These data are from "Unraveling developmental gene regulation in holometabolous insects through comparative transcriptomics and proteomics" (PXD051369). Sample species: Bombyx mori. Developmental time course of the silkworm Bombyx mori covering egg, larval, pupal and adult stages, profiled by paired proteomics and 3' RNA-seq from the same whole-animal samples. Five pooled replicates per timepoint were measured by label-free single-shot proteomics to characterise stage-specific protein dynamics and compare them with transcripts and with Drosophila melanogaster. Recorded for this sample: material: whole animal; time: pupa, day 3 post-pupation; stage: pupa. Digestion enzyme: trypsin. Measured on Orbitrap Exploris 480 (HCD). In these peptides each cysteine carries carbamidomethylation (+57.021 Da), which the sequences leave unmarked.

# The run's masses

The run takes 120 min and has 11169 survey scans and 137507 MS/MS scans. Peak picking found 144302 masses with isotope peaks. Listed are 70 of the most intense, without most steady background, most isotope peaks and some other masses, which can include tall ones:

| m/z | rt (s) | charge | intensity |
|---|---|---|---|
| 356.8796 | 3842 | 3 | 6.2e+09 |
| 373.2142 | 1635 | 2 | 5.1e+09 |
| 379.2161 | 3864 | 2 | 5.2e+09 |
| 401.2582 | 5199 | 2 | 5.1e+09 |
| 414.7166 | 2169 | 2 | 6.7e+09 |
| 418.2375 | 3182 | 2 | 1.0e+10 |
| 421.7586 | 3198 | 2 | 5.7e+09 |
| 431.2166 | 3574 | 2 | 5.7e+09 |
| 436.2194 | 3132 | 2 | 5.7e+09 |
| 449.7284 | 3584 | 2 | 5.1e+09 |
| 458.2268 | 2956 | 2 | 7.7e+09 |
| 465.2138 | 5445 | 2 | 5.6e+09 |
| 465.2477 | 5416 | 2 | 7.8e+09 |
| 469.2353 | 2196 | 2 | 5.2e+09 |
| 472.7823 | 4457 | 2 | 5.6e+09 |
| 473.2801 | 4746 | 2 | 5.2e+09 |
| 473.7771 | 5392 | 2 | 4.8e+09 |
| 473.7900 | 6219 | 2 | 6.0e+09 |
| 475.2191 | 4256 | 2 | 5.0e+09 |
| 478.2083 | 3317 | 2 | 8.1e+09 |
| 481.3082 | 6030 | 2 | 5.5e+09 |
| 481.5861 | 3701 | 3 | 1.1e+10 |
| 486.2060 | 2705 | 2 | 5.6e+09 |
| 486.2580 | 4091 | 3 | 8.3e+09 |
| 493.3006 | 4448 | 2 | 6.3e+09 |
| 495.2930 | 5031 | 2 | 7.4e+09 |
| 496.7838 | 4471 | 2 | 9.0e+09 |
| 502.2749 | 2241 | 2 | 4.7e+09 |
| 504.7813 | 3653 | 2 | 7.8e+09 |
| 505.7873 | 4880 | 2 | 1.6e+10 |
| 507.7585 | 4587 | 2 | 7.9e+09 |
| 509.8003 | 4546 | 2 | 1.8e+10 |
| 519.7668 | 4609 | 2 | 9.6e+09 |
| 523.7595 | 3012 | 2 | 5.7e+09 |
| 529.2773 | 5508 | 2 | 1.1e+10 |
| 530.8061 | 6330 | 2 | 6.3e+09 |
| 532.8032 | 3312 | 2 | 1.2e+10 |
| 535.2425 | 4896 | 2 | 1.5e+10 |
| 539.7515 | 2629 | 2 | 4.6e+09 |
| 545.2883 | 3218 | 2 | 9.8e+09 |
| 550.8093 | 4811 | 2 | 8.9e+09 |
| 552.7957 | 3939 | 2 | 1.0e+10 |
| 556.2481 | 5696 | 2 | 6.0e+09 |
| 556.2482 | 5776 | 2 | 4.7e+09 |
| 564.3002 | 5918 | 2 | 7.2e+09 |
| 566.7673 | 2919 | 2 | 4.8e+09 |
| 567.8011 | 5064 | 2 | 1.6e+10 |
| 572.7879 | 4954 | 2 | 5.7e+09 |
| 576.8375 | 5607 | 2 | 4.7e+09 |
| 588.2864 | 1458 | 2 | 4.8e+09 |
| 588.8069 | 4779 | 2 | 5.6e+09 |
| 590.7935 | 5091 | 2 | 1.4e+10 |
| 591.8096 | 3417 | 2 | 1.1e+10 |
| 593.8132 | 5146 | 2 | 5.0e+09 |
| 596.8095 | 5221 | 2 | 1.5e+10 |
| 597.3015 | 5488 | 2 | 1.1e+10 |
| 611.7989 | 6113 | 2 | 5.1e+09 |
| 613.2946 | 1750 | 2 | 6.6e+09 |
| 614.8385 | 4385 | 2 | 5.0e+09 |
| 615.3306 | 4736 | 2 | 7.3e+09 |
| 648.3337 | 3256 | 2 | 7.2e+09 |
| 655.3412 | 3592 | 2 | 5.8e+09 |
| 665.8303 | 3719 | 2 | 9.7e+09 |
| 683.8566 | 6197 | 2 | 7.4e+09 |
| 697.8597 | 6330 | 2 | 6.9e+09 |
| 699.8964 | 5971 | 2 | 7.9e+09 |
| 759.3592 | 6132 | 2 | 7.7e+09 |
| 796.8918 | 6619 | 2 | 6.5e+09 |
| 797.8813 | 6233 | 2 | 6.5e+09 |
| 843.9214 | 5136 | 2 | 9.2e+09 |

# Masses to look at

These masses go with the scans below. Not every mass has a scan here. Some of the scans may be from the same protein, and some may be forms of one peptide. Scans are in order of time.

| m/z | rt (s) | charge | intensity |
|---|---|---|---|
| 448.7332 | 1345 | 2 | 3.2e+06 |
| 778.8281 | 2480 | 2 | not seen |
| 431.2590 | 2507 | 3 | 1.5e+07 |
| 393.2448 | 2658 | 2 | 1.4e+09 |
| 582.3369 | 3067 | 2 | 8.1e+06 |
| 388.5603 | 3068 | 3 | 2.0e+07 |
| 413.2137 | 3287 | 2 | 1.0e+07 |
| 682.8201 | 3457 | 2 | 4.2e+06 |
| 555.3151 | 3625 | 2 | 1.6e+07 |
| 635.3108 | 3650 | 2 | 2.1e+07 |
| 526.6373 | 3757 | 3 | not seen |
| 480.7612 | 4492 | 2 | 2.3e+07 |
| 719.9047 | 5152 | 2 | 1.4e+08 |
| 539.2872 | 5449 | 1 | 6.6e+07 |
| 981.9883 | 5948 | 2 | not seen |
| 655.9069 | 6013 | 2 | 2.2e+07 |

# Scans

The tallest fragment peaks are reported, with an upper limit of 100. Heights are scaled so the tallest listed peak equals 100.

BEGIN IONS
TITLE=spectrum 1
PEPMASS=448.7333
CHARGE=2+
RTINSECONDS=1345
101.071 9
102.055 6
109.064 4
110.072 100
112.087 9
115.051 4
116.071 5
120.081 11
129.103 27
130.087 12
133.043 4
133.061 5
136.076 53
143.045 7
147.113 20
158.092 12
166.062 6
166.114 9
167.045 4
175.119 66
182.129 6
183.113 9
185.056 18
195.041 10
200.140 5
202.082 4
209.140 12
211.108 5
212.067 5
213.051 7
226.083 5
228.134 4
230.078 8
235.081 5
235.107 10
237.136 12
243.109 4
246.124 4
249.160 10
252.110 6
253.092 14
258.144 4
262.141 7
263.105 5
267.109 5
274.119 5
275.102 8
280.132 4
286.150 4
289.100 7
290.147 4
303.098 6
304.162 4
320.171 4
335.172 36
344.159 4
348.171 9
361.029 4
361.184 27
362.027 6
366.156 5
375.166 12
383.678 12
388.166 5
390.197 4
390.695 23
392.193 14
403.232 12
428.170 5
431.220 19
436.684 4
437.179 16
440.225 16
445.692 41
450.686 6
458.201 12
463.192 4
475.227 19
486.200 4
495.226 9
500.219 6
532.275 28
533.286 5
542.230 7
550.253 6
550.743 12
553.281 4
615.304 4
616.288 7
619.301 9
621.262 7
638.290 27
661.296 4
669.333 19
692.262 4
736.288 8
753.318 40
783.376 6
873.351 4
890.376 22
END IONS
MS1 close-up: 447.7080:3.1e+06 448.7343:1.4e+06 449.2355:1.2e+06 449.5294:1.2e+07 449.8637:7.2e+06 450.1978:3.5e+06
Explained peaks:
175.119,y1
290.147,y2
403.232,y3
532.275,y4
669.333,y5
335.172,y5 2+
783.376,y6
392.193,y6 2+
228.134,b2
304.162,b5 2+
158.092,y1-NH3
383.678,y6-NH3 2+
211.108,b2-NH3
348.171,b3-NH3
200.140,a2
440.225,precursor-NH3 2+
102.055,imm(E)
110.072,imm(H)
112.087,imm(R-NH3)
Best candidate: LNHELDR
Confidence: secure, 99%
Protein: Protein windpipe (A0A8R2GCI9)
Apparently also in the isolation window: DNQVHDYNGER (3+, m/z 449.53): b2 230.078, y3 361.184, y4 475.227, y5 638.290, y6 753.318, y7 890.376

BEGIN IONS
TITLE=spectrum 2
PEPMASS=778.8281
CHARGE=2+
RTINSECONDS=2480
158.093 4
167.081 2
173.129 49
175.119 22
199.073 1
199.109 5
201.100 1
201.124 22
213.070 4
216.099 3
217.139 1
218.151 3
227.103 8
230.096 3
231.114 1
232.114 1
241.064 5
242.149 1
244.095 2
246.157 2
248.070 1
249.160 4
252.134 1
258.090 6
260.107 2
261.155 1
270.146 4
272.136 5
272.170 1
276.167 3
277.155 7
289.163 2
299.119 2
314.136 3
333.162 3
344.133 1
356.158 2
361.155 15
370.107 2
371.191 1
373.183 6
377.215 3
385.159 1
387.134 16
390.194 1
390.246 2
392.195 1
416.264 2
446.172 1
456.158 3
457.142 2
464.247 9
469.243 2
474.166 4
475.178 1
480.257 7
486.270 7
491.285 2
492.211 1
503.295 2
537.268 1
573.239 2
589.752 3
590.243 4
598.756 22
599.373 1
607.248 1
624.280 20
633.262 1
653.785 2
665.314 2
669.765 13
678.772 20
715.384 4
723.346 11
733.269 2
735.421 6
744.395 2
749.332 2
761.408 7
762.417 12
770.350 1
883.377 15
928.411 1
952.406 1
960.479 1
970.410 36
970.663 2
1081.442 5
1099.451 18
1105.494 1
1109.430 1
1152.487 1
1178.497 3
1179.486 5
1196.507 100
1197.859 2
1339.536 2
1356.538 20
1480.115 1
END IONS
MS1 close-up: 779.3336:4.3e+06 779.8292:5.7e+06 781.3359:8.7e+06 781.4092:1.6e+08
Explained peaks:
175.119,y1
276.167,y2
377.215,y3
464.247,y4
624.280,y5
723.346,y6
883.377,y7
970.410,y8
1099.451,y9
1196.507,y10
598.756,y10 2+
1356.538,y11
678.772,y11 2+
201.124,b2
361.155,b3
158.093,y1-NH3
607.248,y5-NH3
952.406,y8-H2O
1081.442,y9-H2O
1178.497,y10-H2O
1179.486,y10-NH3
589.752,y10-H2O 2+
590.243,y10-NH3 2+
669.765,y11-H2O 2+
173.129,a2
333.162,a3
199.109,int(PE-CO)
227.103,int(PE)
230.096,int(CP-CO)
232.114,int(VC-CO)
248.070,int(SC)
258.090,int(CP)
260.107,int(VC)
314.136,int(PES)
387.134,int(CPE)
474.166,int(CPES)
573.239,int(PESCV)
733.269,int(PESCVC)
Best candidate: TVCPESCVCSTTR
Confidence: secure, 99%
Protein: Protein windpipe (A0A8R2GCI9)

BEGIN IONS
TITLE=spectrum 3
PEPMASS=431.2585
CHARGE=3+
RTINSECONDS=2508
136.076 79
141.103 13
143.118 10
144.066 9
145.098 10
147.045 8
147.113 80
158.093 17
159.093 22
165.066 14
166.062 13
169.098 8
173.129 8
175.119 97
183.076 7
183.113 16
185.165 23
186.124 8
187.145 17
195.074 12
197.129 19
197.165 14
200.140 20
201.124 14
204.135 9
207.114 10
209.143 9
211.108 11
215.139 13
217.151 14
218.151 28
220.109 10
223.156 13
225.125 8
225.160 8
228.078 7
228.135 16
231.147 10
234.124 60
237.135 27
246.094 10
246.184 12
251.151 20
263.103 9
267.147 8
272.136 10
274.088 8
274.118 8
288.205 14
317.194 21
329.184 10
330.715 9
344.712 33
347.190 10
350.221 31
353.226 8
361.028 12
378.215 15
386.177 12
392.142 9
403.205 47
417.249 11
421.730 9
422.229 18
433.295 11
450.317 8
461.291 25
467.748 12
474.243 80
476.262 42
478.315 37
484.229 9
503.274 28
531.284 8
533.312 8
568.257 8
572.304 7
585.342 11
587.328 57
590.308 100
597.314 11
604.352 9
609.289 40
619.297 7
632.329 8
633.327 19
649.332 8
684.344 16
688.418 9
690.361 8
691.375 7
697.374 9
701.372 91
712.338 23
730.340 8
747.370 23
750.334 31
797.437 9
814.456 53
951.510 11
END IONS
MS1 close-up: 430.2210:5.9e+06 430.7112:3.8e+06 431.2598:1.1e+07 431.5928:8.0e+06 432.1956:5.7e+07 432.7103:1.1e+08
Explained peaks:
175.119,y1
403.205,y3
474.243,y4
587.328,y5
701.372,y6
814.456,y7
951.510,y8
476.262,y8 2+
478.315,b4
353.226,b6 2+
158.093,y1-NH3
272.136,y2-NH3
386.177,y3-NH3
684.344,y6-NH3
797.437,y7-NH3
467.748,y8-NH3 2+
225.160,b2-NH3
461.291,b4-NH3
231.147,b4-NH3 2+
688.418,b6-NH3
344.712,b6-NH3 2+
450.317,a4
350.221,int(LVH)
Best candidate: KLVHLNLANNR
Confidence: secure, 99%
Protein: Protein windpipe (A0A8R2GCI9)

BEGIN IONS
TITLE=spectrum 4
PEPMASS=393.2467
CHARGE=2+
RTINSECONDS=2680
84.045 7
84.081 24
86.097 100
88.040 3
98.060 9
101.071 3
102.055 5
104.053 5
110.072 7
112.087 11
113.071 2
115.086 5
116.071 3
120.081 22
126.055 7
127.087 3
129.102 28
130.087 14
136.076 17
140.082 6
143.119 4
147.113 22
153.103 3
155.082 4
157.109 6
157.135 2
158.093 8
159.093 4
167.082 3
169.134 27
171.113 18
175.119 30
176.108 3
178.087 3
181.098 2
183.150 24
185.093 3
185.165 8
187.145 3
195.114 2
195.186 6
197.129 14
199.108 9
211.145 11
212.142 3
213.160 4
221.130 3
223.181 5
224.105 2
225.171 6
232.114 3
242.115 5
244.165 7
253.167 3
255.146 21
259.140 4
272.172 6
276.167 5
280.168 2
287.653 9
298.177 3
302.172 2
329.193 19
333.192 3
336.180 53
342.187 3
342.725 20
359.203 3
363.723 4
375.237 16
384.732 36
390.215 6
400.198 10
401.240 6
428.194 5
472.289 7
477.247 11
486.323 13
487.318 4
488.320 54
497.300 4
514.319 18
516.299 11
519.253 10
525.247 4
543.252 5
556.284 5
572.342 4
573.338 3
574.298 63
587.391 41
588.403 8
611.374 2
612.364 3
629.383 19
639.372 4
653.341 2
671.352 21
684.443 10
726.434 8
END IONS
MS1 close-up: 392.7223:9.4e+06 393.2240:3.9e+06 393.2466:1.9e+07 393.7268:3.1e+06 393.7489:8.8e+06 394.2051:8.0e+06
Explained peaks:
175.119,y1
276.167,y2
375.237,y3
488.320,y4
587.391,y5
684.443,y6
342.725,y6 2+
199.108,b2
298.177,b3
611.374,b6
157.109,y1-H2O
158.093,y1-NH3
259.140,y2-NH3
181.098,b2-H2O
280.168,b3-H2O
171.113,a2
384.732,precursor-NH3 2+
86.097,imm(L/I)
112.087,imm(R-NH3)
Best candidate: TPVLVTR
Confidence: secure, 99%
Protein: Protein windpipe (A0A8R2GCI9)

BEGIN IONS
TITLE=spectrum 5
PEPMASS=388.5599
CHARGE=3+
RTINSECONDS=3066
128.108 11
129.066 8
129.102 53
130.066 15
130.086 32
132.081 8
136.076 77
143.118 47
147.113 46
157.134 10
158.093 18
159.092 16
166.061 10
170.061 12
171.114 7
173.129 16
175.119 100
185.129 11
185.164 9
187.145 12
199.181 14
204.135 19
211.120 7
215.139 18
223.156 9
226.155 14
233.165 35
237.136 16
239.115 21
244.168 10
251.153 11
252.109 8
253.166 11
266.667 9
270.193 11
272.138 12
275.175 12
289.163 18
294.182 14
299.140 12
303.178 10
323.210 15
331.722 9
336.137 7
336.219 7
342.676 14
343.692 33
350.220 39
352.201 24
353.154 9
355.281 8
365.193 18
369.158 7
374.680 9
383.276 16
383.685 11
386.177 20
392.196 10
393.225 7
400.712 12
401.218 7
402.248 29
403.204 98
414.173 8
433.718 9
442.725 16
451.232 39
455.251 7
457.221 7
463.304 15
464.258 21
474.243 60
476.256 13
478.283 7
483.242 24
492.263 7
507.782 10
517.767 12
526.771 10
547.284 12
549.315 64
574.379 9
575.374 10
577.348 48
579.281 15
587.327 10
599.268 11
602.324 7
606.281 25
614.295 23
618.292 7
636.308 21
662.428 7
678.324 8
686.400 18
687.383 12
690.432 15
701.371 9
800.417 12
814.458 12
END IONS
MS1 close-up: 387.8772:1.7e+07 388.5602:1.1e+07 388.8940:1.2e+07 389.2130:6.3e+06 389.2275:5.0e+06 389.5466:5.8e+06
Relative to scan 3, this peptide measures about 128.10 Da lighter. Shared peaks include scan 3's y1, y3, y4, y5, y6, y7 and y8 2+. Moved by the same mass: scan 3's b4 to 350.220 (b3 here).
Explained peaks:
175.119,y1
289.163,y2
403.204,y3
474.243,y4
587.327,y5
701.371,y6
814.458,y7
476.256,y8 2+
350.220,b3
463.304,b4
577.348,b5
690.432,b6
158.093,y1-NH3
272.138,y2-NH3
386.177,y3-NH3
457.221,y4-NH3
342.676,y6-NH3 2+
185.164,a2
365.193,int(HLN)
Best candidate: LVHLNLANNR
Confidence: secure, 99%
Protein: Protein windpipe (A0A8R2GCI9)

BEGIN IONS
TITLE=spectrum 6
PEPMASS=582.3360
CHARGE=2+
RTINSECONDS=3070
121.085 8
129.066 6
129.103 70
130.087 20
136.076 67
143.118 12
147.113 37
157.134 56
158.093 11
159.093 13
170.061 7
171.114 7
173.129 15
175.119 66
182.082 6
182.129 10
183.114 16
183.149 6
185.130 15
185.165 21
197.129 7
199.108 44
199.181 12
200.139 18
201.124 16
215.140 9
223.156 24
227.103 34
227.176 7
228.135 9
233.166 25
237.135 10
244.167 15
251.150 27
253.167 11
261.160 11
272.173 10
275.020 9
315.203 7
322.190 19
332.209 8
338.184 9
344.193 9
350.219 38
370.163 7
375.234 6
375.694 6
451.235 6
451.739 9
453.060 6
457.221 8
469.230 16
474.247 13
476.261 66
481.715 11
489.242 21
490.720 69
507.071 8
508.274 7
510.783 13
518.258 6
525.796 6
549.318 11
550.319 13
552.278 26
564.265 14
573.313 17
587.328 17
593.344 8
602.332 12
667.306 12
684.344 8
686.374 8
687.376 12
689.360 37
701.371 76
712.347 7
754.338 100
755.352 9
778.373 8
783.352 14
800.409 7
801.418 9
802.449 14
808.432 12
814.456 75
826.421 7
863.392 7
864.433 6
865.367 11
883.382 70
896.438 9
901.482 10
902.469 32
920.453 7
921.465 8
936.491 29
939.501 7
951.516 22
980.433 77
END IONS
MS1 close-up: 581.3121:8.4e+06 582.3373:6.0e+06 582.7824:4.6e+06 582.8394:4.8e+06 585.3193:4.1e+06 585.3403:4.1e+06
The same neutral mass as scan 5, in a different charge state and at about the same time. Shared peaks include scan 5's b3, y1, y4, y5, y6, y7 and y8 2+.
Explained peaks:
175.119,y1
474.247,y4
587.328,y5
701.371,y6
814.456,y7
951.516,y8
476.261,y8 2+
525.796,y9 2+
350.219,b3
158.093,y1-NH3
457.221,y4-NH3
684.344,y6-NH3
332.209,b3-H2O
185.165,a2
Best candidate: LVHLNLANNR
Confidence: secure, 99%
Protein: Protein windpipe (A0A8R2GCI9)
Apparently also in the isolation window: AIPESDTEFR (2+, m/z 582.78): b2 185.130, y2 322.190, y3 451.235, y4 552.278, y5 667.306, y6 754.338, y7 883.382, y8 980.433

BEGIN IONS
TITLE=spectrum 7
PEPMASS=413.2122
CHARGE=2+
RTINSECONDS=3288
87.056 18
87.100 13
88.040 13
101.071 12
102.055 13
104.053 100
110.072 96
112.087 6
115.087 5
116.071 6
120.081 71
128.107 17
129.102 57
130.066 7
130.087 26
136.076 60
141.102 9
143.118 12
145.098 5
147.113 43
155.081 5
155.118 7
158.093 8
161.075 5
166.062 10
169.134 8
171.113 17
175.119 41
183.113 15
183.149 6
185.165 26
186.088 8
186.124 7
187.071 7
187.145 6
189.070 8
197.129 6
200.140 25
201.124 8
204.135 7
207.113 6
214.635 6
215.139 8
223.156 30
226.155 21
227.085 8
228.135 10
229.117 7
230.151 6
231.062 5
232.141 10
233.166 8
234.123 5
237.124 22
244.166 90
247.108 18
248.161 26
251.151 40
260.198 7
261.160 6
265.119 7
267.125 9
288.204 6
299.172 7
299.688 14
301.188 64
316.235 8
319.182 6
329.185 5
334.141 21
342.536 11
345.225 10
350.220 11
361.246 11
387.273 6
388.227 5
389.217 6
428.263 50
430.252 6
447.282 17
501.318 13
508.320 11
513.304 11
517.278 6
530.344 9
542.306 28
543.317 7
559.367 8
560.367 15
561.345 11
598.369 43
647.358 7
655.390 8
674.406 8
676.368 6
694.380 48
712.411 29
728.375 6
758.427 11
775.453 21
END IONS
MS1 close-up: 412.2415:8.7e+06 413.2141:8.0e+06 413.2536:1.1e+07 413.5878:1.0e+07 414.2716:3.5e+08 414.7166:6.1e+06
Explained peaks:
147.113,y1
248.161,y2
361.246,y3
319.182,y5 2+
694.380,y6
189.070,b2
129.102,y1-H2O
130.087,y1-NH3
230.151,y2-H2O
676.368,y6-H2O
161.075,a2
334.141,int(GEF)
102.055,imm(E)
104.053,imm(M)
120.081,imm(F)
Best candidate: MGEFLTK
Confidence: secure, 99%
Protein: ubiquitinyl hydrolase 1 (A0A8R2R0C4)

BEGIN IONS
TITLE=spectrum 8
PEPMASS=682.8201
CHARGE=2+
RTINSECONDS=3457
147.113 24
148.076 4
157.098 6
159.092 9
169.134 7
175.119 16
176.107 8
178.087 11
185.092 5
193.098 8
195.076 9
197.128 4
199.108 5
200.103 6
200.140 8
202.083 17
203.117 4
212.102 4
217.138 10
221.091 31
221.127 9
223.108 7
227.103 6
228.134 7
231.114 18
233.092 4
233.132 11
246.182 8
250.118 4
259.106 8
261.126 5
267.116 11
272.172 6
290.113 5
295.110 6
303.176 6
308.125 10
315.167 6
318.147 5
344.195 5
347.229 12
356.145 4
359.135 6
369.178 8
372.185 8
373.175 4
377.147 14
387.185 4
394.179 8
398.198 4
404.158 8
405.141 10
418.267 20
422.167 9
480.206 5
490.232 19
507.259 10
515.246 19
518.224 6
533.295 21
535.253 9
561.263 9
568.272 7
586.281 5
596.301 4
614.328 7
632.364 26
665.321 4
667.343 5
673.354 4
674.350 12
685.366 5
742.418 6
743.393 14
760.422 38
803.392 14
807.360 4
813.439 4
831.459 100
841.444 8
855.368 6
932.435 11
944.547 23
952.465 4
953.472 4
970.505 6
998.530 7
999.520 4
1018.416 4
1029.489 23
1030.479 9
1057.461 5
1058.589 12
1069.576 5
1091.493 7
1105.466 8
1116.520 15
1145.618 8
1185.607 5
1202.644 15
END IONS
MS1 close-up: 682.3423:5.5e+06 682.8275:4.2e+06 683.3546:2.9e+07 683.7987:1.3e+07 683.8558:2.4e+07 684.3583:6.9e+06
Explained peaks:
175.119,y1
303.176,y2
561.263,y4
674.350,y5
803.392,y6
932.435,y7
1029.489,y8
515.246,y8 2+
1116.520,y9
231.114,b2-H2O
318.147,b3-H2O
221.127,a2
Best candidate: FTSPEELEEQR
Confidence: secure, 99%
Protein: Casein kinase substrate phosphoprotein PP28 domain-containing protein (101735383, A0A8R2AMT9)
Apparently also in the isolation window: YGSNLAQVDATVK (2+, m/z 683.36): y1 147.113, b2 221.091, y2 246.182, b3 308.125, y3 347.229, y4 418.267, b4 422.167, y5 533.295, b5 535.253, y6 632.364, y7 760.422, y8 831.459, y9 944.547, y10 1058.589, y11 1145.618, y12 1202.644

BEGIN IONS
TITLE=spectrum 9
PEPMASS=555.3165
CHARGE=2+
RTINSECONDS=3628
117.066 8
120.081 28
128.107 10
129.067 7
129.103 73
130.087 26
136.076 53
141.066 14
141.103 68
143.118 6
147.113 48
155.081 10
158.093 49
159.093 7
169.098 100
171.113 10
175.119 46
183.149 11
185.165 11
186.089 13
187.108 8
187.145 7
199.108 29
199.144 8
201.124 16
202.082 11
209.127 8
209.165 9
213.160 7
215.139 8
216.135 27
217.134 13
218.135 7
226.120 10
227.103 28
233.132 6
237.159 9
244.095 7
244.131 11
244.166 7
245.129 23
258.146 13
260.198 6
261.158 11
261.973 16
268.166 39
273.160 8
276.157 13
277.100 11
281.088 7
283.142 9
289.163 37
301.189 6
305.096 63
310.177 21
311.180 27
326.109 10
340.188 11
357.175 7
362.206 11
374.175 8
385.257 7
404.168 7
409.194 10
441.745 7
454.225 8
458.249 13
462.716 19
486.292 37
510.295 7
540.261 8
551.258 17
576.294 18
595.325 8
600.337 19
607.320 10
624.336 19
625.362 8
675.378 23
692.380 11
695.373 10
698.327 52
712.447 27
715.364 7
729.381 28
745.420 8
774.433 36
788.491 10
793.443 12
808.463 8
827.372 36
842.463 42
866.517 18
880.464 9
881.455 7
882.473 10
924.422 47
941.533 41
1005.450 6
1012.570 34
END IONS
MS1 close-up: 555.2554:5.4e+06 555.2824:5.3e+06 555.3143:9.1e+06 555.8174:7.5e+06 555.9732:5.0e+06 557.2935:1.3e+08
Explained peaks:
147.113,y1
276.157,y2
486.292,y4
600.337,y5
729.381,y6
842.463,y7
941.533,y8
1012.570,y9
169.098,b2
268.166,b3
510.295,b5
624.336,b6
129.103,y1-H2O
130.087,y1-NH3
258.146,y2-H2O
141.103,a2
340.188,int(PIE)
357.175,int(IEN)
Best candidate: PAVIENPIEK
Confidence: secure, 99%
Protein: Protein windpipe (A0A8R2GCI9)

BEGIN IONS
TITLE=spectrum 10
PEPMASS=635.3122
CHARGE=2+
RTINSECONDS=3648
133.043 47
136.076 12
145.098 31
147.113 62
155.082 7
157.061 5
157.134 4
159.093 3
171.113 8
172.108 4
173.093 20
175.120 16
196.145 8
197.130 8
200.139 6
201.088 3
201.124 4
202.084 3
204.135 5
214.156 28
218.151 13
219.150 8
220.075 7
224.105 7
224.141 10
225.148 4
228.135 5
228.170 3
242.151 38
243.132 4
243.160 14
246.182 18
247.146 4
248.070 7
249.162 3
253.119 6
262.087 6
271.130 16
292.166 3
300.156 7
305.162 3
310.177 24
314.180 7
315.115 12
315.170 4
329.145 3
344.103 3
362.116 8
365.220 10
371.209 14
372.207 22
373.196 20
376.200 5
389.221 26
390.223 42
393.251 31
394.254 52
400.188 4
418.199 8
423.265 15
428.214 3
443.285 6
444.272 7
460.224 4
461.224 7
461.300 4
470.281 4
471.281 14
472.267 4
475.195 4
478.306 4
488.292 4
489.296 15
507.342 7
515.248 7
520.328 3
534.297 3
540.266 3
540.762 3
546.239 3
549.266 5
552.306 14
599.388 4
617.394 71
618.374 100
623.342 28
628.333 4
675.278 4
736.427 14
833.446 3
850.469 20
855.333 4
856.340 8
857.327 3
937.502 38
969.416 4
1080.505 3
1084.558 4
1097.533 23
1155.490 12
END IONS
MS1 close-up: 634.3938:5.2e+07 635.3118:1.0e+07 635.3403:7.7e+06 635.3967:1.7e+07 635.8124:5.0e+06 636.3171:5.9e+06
Explained peaks:
147.113,y1
310.177,y2
423.265,y3
552.306,y4
623.342,y5
736.427,y6
850.469,y7
937.502,y8
1097.533,y9
549.266,y9 2+
173.093,b2
292.166,y2-H2O
534.297,y4-H2O
833.446,y7-NH3
1080.505,y9-NH3
540.266,y9-H2O 2+
540.762,y9-NH3 2+
155.082,b2-H2O
315.115,b3-H2O
145.098,a2
315.170,int(SNL)
344.103,int(CSN-H2O)
362.116,int(CSN)
428.214,int(NLAE)
475.195,int(CSNL)
133.043,imm(C(cam))
136.076,imm(Y)
Best candidate: ATCSNLAELYK
Confidence: secure, 99%
Protein: Protein windpipe (A0A8R2GCI9)

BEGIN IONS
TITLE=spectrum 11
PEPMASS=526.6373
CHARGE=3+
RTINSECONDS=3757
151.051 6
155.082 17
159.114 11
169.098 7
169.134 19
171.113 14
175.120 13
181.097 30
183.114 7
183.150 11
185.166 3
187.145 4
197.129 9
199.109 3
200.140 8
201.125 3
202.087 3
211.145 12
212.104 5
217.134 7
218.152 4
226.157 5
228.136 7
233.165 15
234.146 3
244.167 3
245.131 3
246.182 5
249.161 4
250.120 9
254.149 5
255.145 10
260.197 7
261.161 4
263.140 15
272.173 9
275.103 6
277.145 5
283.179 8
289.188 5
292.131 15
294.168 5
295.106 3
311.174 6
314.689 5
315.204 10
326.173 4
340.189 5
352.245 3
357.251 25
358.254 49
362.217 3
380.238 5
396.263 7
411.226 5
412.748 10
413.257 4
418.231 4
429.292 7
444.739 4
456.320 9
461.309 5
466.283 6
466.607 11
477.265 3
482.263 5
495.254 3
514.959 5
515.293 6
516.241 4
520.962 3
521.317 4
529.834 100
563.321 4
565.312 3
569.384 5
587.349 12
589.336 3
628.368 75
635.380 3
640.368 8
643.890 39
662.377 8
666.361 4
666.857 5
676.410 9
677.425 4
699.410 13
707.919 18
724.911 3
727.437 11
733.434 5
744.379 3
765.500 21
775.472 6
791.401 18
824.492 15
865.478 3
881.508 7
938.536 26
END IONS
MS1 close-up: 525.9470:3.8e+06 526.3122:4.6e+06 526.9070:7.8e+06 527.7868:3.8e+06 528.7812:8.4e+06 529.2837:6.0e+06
Explained peaks:
175.120,y1
272.173,y2
569.384,y5
765.500,y7
461.309,y8 2+
529.834,y9 2+
587.349,y10 2+
643.890,y11 2+
707.919,y12 2+
292.131,b2
255.145,y2-NH3
521.317,y9-NH3 2+
635.380,y11-NH3 2+
699.410,y12-NH3 2+
275.103,b2-NH3
520.962,precursor-NH3 3+
Best candidate: YQLDHRPVAILPR
Confidence: secure, 99%
Protein: ubiquitinyl hydrolase 1 (A0A8R2R0C4)
Apparently also in the isolation window: LGGPVPLEAAK (2+, m/z 526.31): b2 171.113, y2 218.152, b3 228.136, y3 289.188, y4 418.231, y6 628.368, y7 727.437, y8 824.492, y9 881.508, y10 938.536

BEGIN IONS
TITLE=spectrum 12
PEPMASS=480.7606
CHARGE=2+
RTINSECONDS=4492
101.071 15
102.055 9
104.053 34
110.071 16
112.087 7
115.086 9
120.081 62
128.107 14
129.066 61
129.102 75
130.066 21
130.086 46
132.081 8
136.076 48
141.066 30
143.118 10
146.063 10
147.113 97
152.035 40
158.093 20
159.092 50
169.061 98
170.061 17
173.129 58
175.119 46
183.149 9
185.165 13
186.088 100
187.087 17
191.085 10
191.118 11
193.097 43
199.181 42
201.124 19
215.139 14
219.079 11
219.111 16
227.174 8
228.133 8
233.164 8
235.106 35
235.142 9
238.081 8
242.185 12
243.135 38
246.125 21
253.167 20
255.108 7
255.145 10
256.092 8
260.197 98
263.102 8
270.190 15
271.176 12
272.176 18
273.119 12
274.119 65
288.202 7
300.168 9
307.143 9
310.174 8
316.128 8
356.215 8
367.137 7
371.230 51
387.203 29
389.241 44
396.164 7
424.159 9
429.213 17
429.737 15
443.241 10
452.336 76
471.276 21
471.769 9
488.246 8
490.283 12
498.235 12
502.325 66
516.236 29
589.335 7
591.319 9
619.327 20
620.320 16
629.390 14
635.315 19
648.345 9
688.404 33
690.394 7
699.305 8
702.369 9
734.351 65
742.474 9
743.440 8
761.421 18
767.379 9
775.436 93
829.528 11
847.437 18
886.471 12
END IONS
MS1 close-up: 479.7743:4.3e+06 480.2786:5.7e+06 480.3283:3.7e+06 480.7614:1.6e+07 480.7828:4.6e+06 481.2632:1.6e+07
Explained peaks:
147.113,y1
260.197,y2
389.241,y3
502.325,y4
688.404,y5
775.436,y6
186.088,b2
273.119,b3
129.102,y1-H2O
130.086,y1-NH3
242.185,y2-H2O
371.230,y3-H2O
886.471,y7-NH3
443.241,y7-H2O 2+
169.061,b2-NH3
255.108,b3-H2O
256.092,b3-NH3
158.093,a2
387.203,int(SWL)
429.213,int(WLE)
101.071,imm(Q)
102.055,imm(E)
159.092,imm(W)
Best candidate: GQSWLELK
Confidence: secure, 99%
Protein: Protein windpipe (A0A8R2GCI9)

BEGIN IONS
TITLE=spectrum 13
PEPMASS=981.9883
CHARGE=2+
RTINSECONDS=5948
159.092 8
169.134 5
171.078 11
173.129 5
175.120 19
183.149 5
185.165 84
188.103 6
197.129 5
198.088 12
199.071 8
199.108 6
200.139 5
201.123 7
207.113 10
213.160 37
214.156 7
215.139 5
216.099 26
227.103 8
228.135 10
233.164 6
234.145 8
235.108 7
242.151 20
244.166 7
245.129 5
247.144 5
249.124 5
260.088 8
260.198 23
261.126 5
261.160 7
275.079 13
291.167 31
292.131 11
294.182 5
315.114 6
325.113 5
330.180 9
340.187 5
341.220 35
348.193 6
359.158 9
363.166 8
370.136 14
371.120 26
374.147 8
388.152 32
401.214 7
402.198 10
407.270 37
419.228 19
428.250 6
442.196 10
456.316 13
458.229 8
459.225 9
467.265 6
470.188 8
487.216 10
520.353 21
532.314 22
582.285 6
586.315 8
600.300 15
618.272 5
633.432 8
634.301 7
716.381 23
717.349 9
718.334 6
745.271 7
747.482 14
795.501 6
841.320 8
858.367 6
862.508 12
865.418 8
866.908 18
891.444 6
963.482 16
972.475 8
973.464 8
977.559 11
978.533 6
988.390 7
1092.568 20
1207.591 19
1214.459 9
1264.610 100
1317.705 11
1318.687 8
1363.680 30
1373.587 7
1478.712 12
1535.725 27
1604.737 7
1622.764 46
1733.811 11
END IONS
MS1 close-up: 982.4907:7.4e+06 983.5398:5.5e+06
Explained peaks:
260.198,y2
407.270,y3
520.353,y4
633.432,y5
747.482,y6
862.508,y7
1092.568,y9
1207.591,y10
1264.610,y11
1363.680,y12
1478.712,y13
1535.725,y14
1622.764,y15
213.160,b2
341.220,b3
428.250,b4
600.300,b6
1604.737,y15-H2O
1733.811,y16-NH3
866.908,y16-H2O 2+
467.265,b5-H2O
582.285,b6-H2O
185.165,a2
188.103,int(QS-CO)
198.088,int(QS-H2O)
200.139,int(NL-CO)
214.156,int(IQ-CO)
216.099,int(QS)
228.135,int(NL)
233.164,int(LF-CO)
242.151,int(IQ)
260.088,int(SGD)
261.160,int(LF)
359.158,int(SGDV)
388.152,int(QSGD)
Best candidate: VIQSGDVGDDDDNLLFLK
Confidence: secure, 99%
Protein: Protein windpipe (A0A8R2GCI9)

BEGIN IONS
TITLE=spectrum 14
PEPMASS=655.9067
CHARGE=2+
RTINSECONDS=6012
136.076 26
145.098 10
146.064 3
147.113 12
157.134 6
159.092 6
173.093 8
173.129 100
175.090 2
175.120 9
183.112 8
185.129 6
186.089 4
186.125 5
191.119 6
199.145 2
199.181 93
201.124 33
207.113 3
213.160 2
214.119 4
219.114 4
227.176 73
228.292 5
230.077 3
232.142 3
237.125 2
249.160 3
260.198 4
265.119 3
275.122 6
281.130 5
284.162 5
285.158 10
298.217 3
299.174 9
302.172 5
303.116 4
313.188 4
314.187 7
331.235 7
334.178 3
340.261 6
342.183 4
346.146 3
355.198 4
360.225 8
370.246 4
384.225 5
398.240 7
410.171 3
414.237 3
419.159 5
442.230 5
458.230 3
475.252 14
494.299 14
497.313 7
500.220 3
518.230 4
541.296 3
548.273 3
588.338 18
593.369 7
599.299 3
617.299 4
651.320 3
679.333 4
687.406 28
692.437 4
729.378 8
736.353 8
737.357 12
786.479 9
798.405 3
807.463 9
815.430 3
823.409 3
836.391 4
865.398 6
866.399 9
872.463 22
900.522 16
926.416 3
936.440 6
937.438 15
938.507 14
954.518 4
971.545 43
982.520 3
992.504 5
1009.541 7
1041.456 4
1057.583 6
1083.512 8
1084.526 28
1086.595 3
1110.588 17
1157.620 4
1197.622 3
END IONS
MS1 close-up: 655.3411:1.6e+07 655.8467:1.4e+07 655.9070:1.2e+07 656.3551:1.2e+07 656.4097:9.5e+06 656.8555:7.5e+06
Explained peaks:
147.113,y1
360.225,y3
475.252,y4
588.338,y5
687.406,y6
786.479,y7
900.522,y8
227.176,b2
340.261,b3
458.230,y4-NH3
199.181,a2
285.158,int(ANV)
299.174,int(IAN)
313.188,int(NVV)
384.225,int(ANVV)
398.240,int(IANV)
442.230,int(VIDN)
Best candidate: LIIANVVIDNVK
Confidence: secure, 99%
Protein: Protein windpipe (A0A8R2GCI9)
Apparently also in the isolation window: IIFAEGNFWGR (2+, m/z 655.34): y1 175.120, y2 232.142, y5 679.333, y6 736.353, y7 865.398, y8 936.440

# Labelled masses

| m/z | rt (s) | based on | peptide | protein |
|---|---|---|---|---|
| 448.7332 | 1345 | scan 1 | LNHELDR | Protein windpipe (A0A8R2GCI9) |
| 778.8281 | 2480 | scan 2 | TVCPESCVCSTTR | Protein windpipe (A0A8R2GCI9) |
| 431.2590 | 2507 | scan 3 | KLVHLNLANNR | Protein windpipe (A0A8R2GCI9) |
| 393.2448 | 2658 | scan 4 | TPVLVTR | Protein windpipe (A0A8R2GCI9) |
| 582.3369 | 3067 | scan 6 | LVHLNLANNR | Protein windpipe (A0A8R2GCI9) |
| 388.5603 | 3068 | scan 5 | LVHLNLANNR | Protein windpipe (A0A8R2GCI9) |
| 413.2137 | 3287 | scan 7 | MGEFLTK | ubiquitinyl hydrolase 1 (A0A8R2R0C4) |
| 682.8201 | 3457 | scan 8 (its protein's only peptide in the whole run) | FTSPEELEEQR | Casein kinase substrate phosphoprotein PP28 domain-containing protein (A0A8R2AMT9) (rests on one peptide) |
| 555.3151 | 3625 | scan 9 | PAVIENPIEK | Protein windpipe (A0A8R2GCI9) |
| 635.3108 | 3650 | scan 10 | ATCSNLAELYK | Protein windpipe (A0A8R2GCI9) |
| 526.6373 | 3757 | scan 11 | YQLDHRPVAILPR | ubiquitinyl hydrolase 1 (A0A8R2R0C4) |
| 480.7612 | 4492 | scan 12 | GQSWLELK | Protein windpipe (A0A8R2GCI9) |
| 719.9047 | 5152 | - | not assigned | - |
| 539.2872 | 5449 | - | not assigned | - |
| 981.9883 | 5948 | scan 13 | VIQSGDVGDDDDNLLFLK | Protein windpipe (A0A8R2GCI9) |
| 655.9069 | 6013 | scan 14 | LIIANVVIDNVK | Protein windpipe (A0A8R2GCI9) |

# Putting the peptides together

- Scans 1, 2, 3, 4, 5, 6, 9, 10, 12, 13 and 14: 10 peptides of Protein windpipe (A0A8R2GCI9). These scans cover residues 24-36, 42-52, 75-81, 107-117, 176-187, 196-203, 255-272, 513-522 and 675-681 of its 704 residues.
- Scans 7 and 11: 2 peptides of ubiquitinyl hydrolase 1 (A0A8R2R0C4). These scans cover residues 721-740 of its 1123 residues.